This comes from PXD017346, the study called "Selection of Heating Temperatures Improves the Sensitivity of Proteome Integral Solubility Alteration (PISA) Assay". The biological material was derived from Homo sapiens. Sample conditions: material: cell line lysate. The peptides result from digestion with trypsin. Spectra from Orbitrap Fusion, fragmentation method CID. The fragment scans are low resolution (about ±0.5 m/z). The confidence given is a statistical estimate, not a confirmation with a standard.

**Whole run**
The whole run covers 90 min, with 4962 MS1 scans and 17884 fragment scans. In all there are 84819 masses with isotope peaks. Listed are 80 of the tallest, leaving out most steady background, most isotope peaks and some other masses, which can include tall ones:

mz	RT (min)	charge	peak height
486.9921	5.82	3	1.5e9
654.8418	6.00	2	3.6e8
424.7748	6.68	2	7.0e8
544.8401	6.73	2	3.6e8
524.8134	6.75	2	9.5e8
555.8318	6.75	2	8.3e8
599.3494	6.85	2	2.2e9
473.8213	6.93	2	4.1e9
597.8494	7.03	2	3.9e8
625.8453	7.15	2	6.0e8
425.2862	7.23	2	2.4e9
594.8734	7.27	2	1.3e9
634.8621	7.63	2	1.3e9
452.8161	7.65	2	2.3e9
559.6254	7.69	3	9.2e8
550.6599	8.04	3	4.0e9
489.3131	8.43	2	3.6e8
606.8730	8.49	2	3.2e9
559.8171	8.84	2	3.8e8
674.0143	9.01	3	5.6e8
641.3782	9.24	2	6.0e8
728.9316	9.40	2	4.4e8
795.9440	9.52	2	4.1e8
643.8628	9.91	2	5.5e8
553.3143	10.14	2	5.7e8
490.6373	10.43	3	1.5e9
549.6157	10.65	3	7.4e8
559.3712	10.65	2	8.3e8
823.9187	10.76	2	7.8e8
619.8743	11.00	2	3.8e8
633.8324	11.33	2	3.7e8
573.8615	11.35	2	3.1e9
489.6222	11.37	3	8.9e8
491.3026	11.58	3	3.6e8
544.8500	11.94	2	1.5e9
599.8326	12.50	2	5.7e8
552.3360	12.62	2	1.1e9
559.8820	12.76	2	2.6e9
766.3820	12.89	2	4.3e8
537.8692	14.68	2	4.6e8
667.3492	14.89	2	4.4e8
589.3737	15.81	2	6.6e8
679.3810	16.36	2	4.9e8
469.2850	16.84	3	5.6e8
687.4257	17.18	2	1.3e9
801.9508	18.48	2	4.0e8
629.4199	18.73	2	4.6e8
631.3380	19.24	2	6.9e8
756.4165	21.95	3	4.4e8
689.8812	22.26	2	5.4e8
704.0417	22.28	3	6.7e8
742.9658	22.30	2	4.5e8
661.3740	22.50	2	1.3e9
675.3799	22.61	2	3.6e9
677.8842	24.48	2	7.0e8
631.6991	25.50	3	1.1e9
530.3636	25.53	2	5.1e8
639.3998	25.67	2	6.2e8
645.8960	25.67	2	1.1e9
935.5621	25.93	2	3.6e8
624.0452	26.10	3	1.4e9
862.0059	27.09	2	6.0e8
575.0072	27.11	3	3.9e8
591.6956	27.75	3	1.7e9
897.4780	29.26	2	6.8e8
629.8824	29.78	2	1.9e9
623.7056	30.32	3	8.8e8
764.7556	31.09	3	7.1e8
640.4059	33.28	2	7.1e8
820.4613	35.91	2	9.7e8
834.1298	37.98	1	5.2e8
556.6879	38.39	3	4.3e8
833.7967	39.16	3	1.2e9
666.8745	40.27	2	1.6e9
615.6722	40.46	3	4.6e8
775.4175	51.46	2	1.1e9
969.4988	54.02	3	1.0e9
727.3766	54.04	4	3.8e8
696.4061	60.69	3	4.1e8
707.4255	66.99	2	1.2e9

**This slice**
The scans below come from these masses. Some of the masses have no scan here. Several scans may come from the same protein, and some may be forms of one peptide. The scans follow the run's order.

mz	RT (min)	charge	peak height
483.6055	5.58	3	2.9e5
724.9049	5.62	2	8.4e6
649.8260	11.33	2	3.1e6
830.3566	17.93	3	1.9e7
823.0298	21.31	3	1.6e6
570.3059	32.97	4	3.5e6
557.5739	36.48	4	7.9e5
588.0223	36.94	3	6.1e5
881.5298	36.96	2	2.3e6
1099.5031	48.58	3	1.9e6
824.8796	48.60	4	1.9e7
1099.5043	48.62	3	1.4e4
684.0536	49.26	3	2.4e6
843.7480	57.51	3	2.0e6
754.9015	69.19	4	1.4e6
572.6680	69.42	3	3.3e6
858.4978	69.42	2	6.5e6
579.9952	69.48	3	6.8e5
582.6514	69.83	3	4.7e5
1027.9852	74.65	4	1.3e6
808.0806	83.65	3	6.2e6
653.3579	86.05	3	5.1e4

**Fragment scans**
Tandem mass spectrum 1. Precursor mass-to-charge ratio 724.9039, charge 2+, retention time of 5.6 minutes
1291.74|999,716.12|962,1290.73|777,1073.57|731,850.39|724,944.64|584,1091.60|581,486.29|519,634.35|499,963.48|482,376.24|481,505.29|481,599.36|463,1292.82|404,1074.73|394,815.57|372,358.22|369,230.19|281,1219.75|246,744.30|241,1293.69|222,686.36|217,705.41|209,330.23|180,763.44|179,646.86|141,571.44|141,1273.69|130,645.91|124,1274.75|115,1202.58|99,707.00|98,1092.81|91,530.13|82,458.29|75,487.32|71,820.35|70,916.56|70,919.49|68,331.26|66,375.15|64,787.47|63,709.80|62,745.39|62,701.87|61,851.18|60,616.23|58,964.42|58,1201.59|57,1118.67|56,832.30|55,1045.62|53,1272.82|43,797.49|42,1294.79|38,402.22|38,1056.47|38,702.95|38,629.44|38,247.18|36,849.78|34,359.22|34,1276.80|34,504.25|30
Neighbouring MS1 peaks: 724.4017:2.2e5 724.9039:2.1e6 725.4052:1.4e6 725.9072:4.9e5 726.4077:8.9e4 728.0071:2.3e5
Matched peaks:
716.12 prec-H2O++
1073.57 b7
850.39 y5
1091.60 y7
486.29 b2
634.35 y3
963.48 y6
376.24 y1
505.29 y2
599.36 b3
1074.73 b7 13C
815.57 b5
358.22 b1
686.36 b4
330.23 a1
763.44 y4
571.44 a3
458.29 a2
916.56 a6
787.47 a5
964.42 y6 13C
1045.62 a7
797.49 b5-H2O
1056.47 b7-NH3
Top candidate: [TMT6plex]-QQLSEEEK[TMT6plex]
Estimated confidence: 99%

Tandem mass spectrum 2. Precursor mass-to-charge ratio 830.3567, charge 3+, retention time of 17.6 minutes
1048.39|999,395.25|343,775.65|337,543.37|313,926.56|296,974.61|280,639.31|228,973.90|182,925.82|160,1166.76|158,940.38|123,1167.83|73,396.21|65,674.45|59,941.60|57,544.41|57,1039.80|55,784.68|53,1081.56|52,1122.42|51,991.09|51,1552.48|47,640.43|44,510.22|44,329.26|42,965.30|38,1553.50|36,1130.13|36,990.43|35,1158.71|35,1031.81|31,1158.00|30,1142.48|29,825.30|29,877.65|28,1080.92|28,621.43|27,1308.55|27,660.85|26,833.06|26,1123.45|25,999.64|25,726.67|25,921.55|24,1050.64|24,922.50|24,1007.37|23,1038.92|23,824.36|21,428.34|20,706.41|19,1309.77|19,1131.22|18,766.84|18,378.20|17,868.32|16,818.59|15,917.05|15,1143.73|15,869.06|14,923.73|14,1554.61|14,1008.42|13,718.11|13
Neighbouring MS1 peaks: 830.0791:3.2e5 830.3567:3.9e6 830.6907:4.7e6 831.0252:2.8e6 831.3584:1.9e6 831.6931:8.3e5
Matched peaks:
1048.39 b16++
395.25 y3
775.65 b11++
543.37 b3
639.31 y5
973.90 y16++
925.82 b14++
940.38 y8
396.21 y3 13C
674.45 b9++
544.41 b3 13C
640.43 y5 13C
510.22 y4
329.26 b1
990.43 b15++
1158.00 b18++
1142.48 y10
825.30 y7
1080.92 y18++
833.06 b12++
921.55 b6
1050.64 b7-H2O
1038.92 b16-H2O++
428.34 b2
706.41 b4
Top candidate: [TMT6plex]-VVDYSQFQESDDADEDYGR with a sodium ion in place of a proton (+21.982 Da) (unlocalised)
Estimated confidence: 90%

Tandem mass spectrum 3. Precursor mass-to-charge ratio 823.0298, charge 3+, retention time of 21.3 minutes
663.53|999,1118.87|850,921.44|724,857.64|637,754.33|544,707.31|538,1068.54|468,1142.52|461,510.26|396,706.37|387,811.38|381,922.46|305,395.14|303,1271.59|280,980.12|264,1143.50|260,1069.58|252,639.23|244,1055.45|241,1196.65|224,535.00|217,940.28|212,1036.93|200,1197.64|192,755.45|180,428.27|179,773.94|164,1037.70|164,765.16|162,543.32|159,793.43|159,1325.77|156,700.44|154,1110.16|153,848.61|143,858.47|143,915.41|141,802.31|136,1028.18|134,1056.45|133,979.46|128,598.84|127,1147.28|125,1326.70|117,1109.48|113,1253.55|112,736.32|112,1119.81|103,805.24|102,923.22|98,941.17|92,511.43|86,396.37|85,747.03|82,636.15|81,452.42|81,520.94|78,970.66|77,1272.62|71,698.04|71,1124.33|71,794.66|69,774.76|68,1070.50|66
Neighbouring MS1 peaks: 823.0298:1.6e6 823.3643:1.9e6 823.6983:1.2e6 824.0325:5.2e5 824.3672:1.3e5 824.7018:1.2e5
Relative to scan 2, this peptide measures about 21.98 Da lighter. The peaks in common include scan 2's b3, b4, b6, y3, y4, y5, y8 and y10. Shifted by that mass, divided by the ion's charge: scan 2's b9++ to 663.53, b15++ to 979.46, b16++ to 1036.93, b18++ to 1147.28.
Matched peaks:
663.53 b9++
1118.87 b17++
921.44 b6
857.64 b13++
754.33 y6
707.31 b10++
1068.54 b7
1142.52 y10
510.26 y4
706.37 b4
922.46 b6 13C
395.14 y3
1271.59 y11
1143.50 y10 13C
1069.58 b7 13C
639.23 y5
1055.45 y9
1196.65 b8
940.28 y8
1036.93 b16++
1197.64 b8 13C
755.45 y6 13C
428.27 b2
773.94 y13++
543.32 b3
793.43 b5
1325.77 b9
700.44 y12++
848.61 b13-H2O++
1028.18 b16-H2O++
1056.45 y9 13C
979.46 b15++
1147.28 b18++
1326.70 b9 13C
1109.48 b17-H2O++
736.32 y6-H2O
941.17 y8 13C
511.43 y4 13C
636.15 y11++
970.66 b15-H2O++
1272.62 y11 13C
698.04 b10-H2O++
1124.33 y10-H2O
Top candidate: [TMT6plex]-VVDYSQFQESDDADEDYGR
Estimated confidence: 99%

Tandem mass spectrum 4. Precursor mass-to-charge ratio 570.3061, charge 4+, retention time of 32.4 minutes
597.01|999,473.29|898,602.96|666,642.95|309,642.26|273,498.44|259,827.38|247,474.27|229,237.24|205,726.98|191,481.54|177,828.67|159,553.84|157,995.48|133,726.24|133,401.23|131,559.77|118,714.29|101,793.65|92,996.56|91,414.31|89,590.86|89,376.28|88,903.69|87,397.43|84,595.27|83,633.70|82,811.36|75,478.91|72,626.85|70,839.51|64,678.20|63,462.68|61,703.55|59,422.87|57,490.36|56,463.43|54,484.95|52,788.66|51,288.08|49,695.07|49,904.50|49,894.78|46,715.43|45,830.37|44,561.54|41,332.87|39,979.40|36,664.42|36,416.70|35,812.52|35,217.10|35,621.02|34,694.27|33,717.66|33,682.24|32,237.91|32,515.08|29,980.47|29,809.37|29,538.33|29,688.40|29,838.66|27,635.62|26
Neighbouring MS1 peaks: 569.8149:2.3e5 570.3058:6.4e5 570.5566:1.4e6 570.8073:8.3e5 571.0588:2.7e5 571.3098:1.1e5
Matched peaks:
473.29 y2
642.26 y10++
498.44 b10++
827.38 b8
474.27 y2 13C
237.24 y2++
995.48 b10
726.24 y12++
401.23 b4
714.29 b7
996.56 b10 13C
414.31 b8++
376.28 y1
903.69 b18++
288.08 b3
715.43 b7 13C
217.10 b2
809.37 b8-H2O
Top candidate: SEALPTDLPAPSAPDLTEPK[TMT6plex]
Estimated confidence: 99%

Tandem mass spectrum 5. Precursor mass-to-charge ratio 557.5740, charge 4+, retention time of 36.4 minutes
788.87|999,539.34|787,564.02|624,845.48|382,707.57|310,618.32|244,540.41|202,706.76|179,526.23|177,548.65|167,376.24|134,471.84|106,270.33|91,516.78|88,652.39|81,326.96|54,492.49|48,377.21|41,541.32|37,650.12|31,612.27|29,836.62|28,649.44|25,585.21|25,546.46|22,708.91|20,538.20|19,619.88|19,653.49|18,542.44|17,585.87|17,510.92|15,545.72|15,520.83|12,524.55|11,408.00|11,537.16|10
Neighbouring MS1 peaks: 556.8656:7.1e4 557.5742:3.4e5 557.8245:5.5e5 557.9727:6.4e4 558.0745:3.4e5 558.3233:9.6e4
Matched peaks:
788.87 b9++
539.34 y2
540.41 y2 13C
706.76 b8++
376.24 y1
270.33 y2++
652.39 y3
326.96 y3++
492.49 b5++
377.21 y1 13C
649.44 b7++
585.21 b6++
653.49 y3 13C
Top candidate: [TMT6plex]-K[TMT6plex]GPLEWQDYIYK[TMT6plex]
Estimated confidence: 99%

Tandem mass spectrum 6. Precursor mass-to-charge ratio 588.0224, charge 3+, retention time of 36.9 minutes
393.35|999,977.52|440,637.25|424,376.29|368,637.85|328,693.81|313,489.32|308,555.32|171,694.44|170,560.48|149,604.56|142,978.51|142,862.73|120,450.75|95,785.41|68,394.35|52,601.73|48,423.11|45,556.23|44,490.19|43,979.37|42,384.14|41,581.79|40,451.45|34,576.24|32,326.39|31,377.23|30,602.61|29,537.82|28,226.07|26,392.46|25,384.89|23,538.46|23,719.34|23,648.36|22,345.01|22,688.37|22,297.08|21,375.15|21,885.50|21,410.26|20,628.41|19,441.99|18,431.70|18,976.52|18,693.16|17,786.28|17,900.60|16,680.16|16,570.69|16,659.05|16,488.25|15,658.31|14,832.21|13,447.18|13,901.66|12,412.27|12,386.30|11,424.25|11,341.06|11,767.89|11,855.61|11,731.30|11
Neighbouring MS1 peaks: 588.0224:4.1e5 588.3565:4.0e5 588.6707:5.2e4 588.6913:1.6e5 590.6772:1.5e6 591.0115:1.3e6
Matched peaks:
393.35 y5++
977.52 b7
637.25 b10++
376.29 y1
693.81 b11++
489.32 y2
555.32 b3
560.48 y3
604.56 y9++
978.51 b7 13C
450.75 y6++
785.41 y5
601.73 b9++
556.23 b3 13C
490.19 y2 13C
377.23 y1 13C
537.82 b8++
688.37 y4
786.28 y5 13C
Top candidate: [TMT6plex]-DPLPPLDPQAIK[TMT6plex]
Estimated confidence: 99%

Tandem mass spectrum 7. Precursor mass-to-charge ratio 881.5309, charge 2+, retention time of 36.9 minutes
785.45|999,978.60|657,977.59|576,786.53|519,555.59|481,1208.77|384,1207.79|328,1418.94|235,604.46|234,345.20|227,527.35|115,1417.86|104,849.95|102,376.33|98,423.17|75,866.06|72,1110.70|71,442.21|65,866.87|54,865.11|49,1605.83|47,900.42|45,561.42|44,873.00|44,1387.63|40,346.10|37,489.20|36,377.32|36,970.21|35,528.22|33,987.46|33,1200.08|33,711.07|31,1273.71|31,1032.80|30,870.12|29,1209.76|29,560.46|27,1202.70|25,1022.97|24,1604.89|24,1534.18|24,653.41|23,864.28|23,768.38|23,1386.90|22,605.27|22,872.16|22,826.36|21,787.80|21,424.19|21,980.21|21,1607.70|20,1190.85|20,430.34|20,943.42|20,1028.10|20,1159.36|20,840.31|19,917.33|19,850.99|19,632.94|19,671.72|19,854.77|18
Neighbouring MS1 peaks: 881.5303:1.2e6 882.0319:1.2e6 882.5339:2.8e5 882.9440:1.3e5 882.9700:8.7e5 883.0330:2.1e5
The same neutral mass as scan 6, at another charge and at about the same time. Shared peaks include scan 6's b7, y1, y3, y5 and y9++.
Matched peaks:
785.45 y5
977.59 b7
786.53 y5 13C
555.59 y8++ or b3
1207.79 y9
604.46 y9++
345.20 b1
527.35 a3
1417.86 y11
376.33 y1
1110.70 y8
442.21 b2
900.42 y6
377.32 y1 13C
1273.71 b10
560.46 y3
1202.70 b9
1386.90 b11
Top candidate: [TMT6plex]-DPLPPLDPQAIK[TMT6plex]
Estimated confidence: 99%

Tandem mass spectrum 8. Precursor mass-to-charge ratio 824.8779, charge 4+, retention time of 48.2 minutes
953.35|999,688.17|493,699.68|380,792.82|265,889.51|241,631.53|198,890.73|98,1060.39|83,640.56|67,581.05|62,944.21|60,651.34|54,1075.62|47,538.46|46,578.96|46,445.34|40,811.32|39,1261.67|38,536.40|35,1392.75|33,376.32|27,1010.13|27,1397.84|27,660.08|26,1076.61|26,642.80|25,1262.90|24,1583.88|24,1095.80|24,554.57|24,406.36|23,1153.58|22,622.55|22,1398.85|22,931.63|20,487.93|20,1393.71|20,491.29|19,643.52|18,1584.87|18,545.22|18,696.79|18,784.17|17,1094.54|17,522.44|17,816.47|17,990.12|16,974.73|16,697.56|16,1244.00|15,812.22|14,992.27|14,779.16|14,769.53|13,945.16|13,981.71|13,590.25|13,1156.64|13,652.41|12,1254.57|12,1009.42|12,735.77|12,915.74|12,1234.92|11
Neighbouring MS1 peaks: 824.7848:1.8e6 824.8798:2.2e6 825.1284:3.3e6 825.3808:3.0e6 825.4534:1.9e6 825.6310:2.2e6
Matched peaks:
953.35 y13++
631.53 b10-H2O++
1060.39 y15++
651.34 y3
811.32 y4
1261.67 b10-H2O
536.40 y2
1392.75 b11
376.32 y1
406.36 y4++
931.63 b15-H2O++
1393.71 b11 13C
812.22 y4 13C
652.41 y3 13C
Top candidate: [TMT6plex]-PFTC[Carbamidomethyl]LDGSATIPFDQVNDDYC[Carbamidomethyl]DC[Carbamidomethyl]K[TMT6plex]
Estimated confidence: 99%

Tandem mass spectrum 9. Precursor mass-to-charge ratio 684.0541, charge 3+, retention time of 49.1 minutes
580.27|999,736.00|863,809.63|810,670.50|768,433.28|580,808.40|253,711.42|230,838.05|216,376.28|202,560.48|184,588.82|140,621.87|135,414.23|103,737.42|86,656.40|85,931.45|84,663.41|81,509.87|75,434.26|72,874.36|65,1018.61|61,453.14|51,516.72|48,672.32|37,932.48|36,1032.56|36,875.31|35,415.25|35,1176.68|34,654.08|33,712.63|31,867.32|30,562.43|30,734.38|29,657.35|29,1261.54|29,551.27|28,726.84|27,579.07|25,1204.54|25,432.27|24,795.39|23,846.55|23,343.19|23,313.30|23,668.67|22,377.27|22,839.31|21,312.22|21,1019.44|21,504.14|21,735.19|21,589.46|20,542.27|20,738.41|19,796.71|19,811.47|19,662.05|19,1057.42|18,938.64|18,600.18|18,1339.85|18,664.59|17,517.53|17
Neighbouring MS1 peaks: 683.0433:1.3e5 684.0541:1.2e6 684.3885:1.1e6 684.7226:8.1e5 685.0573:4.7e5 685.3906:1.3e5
Matched peaks:
580.27 y3
736.00 b12++
809.63 b13++
670.50 b11++
433.28 y2
808.40 b6
711.42 y4
838.05 b14++
376.28 y1
560.48 b9++
588.82 b10++
621.87 y9++
414.23 b2
737.42 b5
931.45 y6
509.87 b8++
434.26 y2 13C
874.36 y5
1018.61 b8
516.72 y7++
932.48 y6 13C
1032.56 y7
875.31 y5 13C
1176.68 b10
551.27 b9-H2O++
726.84 b12-H2O++
343.19 b1
377.27 y1 13C
1019.44 b8 13C
738.41 b5 13C
Top candidate: [TMT6plex]-IAPPEAPITGYMFGK[TMT6plex]
Estimated confidence: 99%

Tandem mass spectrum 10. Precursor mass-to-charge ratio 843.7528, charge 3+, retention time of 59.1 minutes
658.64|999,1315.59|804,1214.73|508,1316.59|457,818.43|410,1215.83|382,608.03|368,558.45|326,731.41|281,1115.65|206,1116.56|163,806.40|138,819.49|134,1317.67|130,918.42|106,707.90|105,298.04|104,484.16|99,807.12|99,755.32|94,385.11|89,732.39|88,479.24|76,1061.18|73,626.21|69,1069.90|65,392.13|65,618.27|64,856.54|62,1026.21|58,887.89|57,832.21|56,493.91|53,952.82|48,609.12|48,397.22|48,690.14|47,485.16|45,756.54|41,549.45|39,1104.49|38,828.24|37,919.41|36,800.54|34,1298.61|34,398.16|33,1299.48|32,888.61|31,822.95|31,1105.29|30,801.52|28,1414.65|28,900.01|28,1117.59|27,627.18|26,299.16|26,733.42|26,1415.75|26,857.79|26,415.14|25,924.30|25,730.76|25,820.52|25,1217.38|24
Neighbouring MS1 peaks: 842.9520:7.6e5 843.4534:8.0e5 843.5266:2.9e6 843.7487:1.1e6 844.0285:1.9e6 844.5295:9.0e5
Matched peaks:
658.64 y10++
1315.59 y10
1214.73 b9
1316.59 y10 13C
818.43 b5
1215.83 b9 13C
608.03 b9++
558.45 b8++
731.41 b4
1115.65 b8
1116.56 b8 13C
806.40 b12++
819.49 b5 13C
918.42 y7
707.90 y11++
755.32 y6
732.39 b4 13C
479.24 y4
626.21 y5
392.13 y3
618.27 b3
856.54 y14++
1026.21 b15++
1104.49 y8
919.41 y7 13C
800.54 b5-H2O
1105.29 y8 13C
1414.65 y11
900.01 y15++
627.18 y5 13C
1415.75 y11 13C
Top candidate: [TMT6plex]-QFLLSPAEVPNWYEFSGC[Carbamidomethyl]R
Estimated confidence: 99%

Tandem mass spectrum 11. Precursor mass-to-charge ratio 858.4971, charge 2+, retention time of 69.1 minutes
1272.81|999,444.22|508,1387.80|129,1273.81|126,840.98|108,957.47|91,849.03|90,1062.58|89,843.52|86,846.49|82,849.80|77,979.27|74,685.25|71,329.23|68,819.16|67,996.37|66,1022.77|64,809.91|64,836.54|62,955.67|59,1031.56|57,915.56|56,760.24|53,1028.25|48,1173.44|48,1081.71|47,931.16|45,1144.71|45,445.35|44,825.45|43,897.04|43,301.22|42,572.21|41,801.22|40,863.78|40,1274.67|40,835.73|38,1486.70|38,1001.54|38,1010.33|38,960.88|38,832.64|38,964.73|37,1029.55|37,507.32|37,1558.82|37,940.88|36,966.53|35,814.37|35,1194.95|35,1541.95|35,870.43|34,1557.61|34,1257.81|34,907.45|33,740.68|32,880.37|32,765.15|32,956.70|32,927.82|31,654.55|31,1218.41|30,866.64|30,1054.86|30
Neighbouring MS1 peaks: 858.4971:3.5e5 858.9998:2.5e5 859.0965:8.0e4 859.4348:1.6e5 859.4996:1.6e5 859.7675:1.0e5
Matched peaks:
1272.81 y11
444.22 b2
1387.80 y12
1273.81 y11 13C
849.03 prec-H2O++
1062.58 y9
329.23 b1
1031.56 b7
915.56 y8
1144.71 b8
445.35 b2 13C
301.22 a1
572.21 y5
814.37 y7
1541.95 b12
1257.81 b9
654.55 b4
Top candidate: [TMT6plex]-VDPLFTELLNGIR
Estimated confidence: 99%

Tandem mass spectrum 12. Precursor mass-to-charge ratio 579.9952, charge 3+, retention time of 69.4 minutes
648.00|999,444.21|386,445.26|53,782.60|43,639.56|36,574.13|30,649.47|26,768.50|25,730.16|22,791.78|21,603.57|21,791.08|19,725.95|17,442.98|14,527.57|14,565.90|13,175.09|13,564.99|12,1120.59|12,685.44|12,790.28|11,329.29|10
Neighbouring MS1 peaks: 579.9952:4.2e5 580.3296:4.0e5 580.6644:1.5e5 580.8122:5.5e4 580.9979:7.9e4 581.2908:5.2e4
Matched peaks:
648.00 y11++
444.21 b2
445.26 b2 13C
782.60 b12++
574.13 prec-H2O+++
175.09 y1
685.44 y6
329.29 b1
Top candidate: [TMT6plex]-VDPLFTELLNGIR, carrying a sodium ion in place of a proton (+21.982 Da) at an undetermined site
Estimated confidence: 40%

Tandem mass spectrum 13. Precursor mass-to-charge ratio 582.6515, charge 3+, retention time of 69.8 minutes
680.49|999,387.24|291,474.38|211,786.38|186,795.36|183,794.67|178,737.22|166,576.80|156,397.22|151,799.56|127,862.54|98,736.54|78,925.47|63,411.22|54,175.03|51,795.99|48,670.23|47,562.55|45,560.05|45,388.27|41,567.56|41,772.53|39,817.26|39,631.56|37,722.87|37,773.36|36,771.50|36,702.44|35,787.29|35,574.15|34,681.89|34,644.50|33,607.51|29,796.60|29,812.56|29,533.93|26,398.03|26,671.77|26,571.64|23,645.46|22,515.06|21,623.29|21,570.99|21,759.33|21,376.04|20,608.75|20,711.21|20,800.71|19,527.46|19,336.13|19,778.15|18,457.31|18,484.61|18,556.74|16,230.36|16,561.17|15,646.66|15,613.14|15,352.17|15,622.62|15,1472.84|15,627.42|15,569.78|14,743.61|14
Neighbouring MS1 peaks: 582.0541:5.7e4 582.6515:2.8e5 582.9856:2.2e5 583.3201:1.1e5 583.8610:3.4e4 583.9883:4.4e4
Matched peaks:
680.49 b9++
387.24 y3
786.38 b11++
795.36 y6-NH3
737.22 b10++
576.80 prec-H2O+++
925.47 y7
175.03 y1
670.23 b4
388.27 y3 13C
702.44 y11++
812.56 y6
Top candidate: [TMT6plex]-INVNEIFYDLVR + a sodium ion in place of a proton (+21.982 Da) (site open)
Estimated confidence: 90%

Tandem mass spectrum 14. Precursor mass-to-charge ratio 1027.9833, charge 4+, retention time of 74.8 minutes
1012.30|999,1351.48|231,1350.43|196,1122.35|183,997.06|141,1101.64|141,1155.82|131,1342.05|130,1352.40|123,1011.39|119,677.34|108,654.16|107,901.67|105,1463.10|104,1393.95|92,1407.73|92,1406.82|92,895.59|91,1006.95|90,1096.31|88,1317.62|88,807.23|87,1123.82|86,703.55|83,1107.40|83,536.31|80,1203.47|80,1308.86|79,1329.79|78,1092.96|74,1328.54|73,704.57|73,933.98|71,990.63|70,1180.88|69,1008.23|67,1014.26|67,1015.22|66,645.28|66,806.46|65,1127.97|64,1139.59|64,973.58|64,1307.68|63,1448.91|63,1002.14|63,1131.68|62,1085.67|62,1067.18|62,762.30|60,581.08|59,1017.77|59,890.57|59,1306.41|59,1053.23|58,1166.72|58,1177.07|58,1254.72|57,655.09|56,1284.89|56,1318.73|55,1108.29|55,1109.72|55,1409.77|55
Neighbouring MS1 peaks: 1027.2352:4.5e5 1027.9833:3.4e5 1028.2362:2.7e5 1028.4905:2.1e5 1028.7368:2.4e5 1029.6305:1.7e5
Matched peaks: none
Top candidate: unknown

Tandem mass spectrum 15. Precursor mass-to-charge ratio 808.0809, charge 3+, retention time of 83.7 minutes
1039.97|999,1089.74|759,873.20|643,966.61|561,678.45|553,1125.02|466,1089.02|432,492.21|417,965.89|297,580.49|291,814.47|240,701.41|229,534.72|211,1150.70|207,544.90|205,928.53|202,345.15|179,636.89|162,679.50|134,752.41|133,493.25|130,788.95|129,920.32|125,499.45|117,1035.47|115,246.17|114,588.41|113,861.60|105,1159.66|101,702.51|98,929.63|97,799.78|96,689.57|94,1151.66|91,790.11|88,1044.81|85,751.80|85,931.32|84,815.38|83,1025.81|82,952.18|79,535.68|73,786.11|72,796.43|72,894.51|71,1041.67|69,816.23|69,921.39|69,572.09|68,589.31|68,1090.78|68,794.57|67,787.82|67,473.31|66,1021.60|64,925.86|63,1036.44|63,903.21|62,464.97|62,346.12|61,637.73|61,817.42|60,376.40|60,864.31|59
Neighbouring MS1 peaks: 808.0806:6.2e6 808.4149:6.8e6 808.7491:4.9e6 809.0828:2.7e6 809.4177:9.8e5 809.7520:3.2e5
Matched peaks:
1039.97 b15++
873.20 b13++
678.45 y5
1125.02 b17++
1089.02 b16++
492.21 y4
965.89 b14++
580.49 b8++
814.47 b5
701.41 b4
1150.70 y9
544.90 b7++
928.53 b6
345.15 y3
636.89 b9++
679.50 y5 13C
493.25 y4 13C
920.32 y7
1035.47 y8
246.17 y2
588.41 b3
861.60 y14++
1159.66 b8
702.51 b4 13C
929.63 b6 13C
1151.66 y9 13C
751.80 b11++
815.38 b5 13C
921.39 y7 13C
1036.44 y8 13C
Top candidate: [TMT6plex]-ETQILNC[Carbamidomethyl]ALDDIEWFVAR
Estimated confidence: 99%

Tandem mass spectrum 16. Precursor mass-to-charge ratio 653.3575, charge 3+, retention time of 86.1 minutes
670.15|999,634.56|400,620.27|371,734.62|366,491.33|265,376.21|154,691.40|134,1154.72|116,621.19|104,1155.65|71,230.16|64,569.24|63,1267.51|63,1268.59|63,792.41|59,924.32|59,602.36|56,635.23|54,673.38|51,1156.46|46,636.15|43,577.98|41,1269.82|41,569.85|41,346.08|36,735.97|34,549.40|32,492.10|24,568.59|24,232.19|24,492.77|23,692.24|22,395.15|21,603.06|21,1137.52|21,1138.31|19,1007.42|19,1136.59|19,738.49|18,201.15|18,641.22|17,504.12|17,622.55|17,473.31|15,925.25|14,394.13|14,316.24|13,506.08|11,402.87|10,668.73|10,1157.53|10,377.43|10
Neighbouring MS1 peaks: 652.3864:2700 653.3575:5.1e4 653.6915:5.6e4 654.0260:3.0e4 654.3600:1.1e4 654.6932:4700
Matched peaks:
670.15 b9++
634.56 y8++
620.27 y3
734.62 y4
491.33 y6++
376.21 y1
691.40 b4 or y9++
621.19 y3 13C
1267.51 y8
1268.59 y8 13C
602.36 y3-H2O
673.38 b4-H2O
569.85 y7++
549.40 a3
Top candidate: [TMT6plex]-M[Oxidation]SLNERFTNMLK[TMT6plex]
Estimated confidence: 90%

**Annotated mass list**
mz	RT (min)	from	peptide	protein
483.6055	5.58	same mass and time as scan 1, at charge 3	[TMT6plex]-QQLSEEEK[TMT6plex]	LEO1
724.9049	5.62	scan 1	[TMT6plex]-QQLSEEEK[TMT6plex]	LEO1
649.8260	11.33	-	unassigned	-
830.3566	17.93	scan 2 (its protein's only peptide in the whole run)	[TMT6plex]-VVDYSQFQESDDADEDYGR plus a sodium ion in place of a proton (+21.982 Da), site not determined	NUCKS1 (rests on one peptide)
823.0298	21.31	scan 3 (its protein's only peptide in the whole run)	[TMT6plex]-VVDYSQFQESDDADEDYGR	NUCKS1 (rests on one peptide)
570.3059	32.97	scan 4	SEALPTDLPAPSAPDLTEPK[TMT6plex]	PRKCSH
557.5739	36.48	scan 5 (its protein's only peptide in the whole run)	[TMT6plex]-K[TMT6plex]GPLEWQDYIYK[TMT6plex]	GEMIN6 (rests on one peptide)
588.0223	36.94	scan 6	[TMT6plex]-DPLPPLDPQAIK[TMT6plex]	GCN1
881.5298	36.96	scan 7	[TMT6plex]-DPLPPLDPQAIK[TMT6plex]	GCN1
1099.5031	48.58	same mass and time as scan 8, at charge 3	[TMT6plex]-PFTC[Carbamidomethyl]LDGSATIPFDQVNDDYC[Carbamidomethyl]DC[Carbamidomethyl]K[TMT6plex]	PRKCSH
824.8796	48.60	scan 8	[TMT6plex]-PFTC[Carbamidomethyl]LDGSATIPFDQVNDDYC[Carbamidomethyl]DC[Carbamidomethyl]K[TMT6plex]	PRKCSH
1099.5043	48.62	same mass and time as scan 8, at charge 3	[TMT6plex]-PFTC[Carbamidomethyl]LDGSATIPFDQVNDDYC[Carbamidomethyl]DC[Carbamidomethyl]K[TMT6plex]	PRKCSH
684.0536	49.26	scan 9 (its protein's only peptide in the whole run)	[TMT6plex]-IAPPEAPITGYMFGK[TMT6plex]	PARP2 (rests on one peptide)
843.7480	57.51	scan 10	[TMT6plex]-QFLLSPAEVPNWYEFSGC[Carbamidomethyl]R	CRYBG1
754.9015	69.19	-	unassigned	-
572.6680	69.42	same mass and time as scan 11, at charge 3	[TMT6plex]-VDPLFTELLNGIR	GCN1
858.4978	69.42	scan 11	[TMT6plex]-VDPLFTELLNGIR	GCN1
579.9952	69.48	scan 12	[TMT6plex]-VDPLFTELLNGIR + a sodium ion in place of a proton (+21.982 Da) (site open) (only a guess)	GCN1, if the peptide is right
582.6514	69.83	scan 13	[TMT6plex]-INVNEIFYDLVR + a sodium ion in place of a proton (+21.982 Da) (site open)	RAP1A (or a close relative)
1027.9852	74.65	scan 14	unassigned	-
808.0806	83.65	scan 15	[TMT6plex]-ETQILNC[Carbamidomethyl]ALDDIEWFVAR	EPS8L2
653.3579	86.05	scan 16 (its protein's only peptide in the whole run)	[TMT6plex]-M[Oxidation]SLNERFTNMLK[TMT6plex]	CHTOP (rests on one peptide)

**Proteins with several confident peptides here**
- Scans 4 and 8: 2 peptides of Glucosidase 2 subunit beta (PRKCSH, P14314). These scans cover residues 36-59 and 282-301 of its 528 residues.
- Scans 6, 7 and 11: 2 peptides of Stalled ribosome sensor GCN1 (GCN1, Q92616). These scans cover residues 2381-2393 and 2580-2591 of its 2671 residues. Scan 12 may belong here too.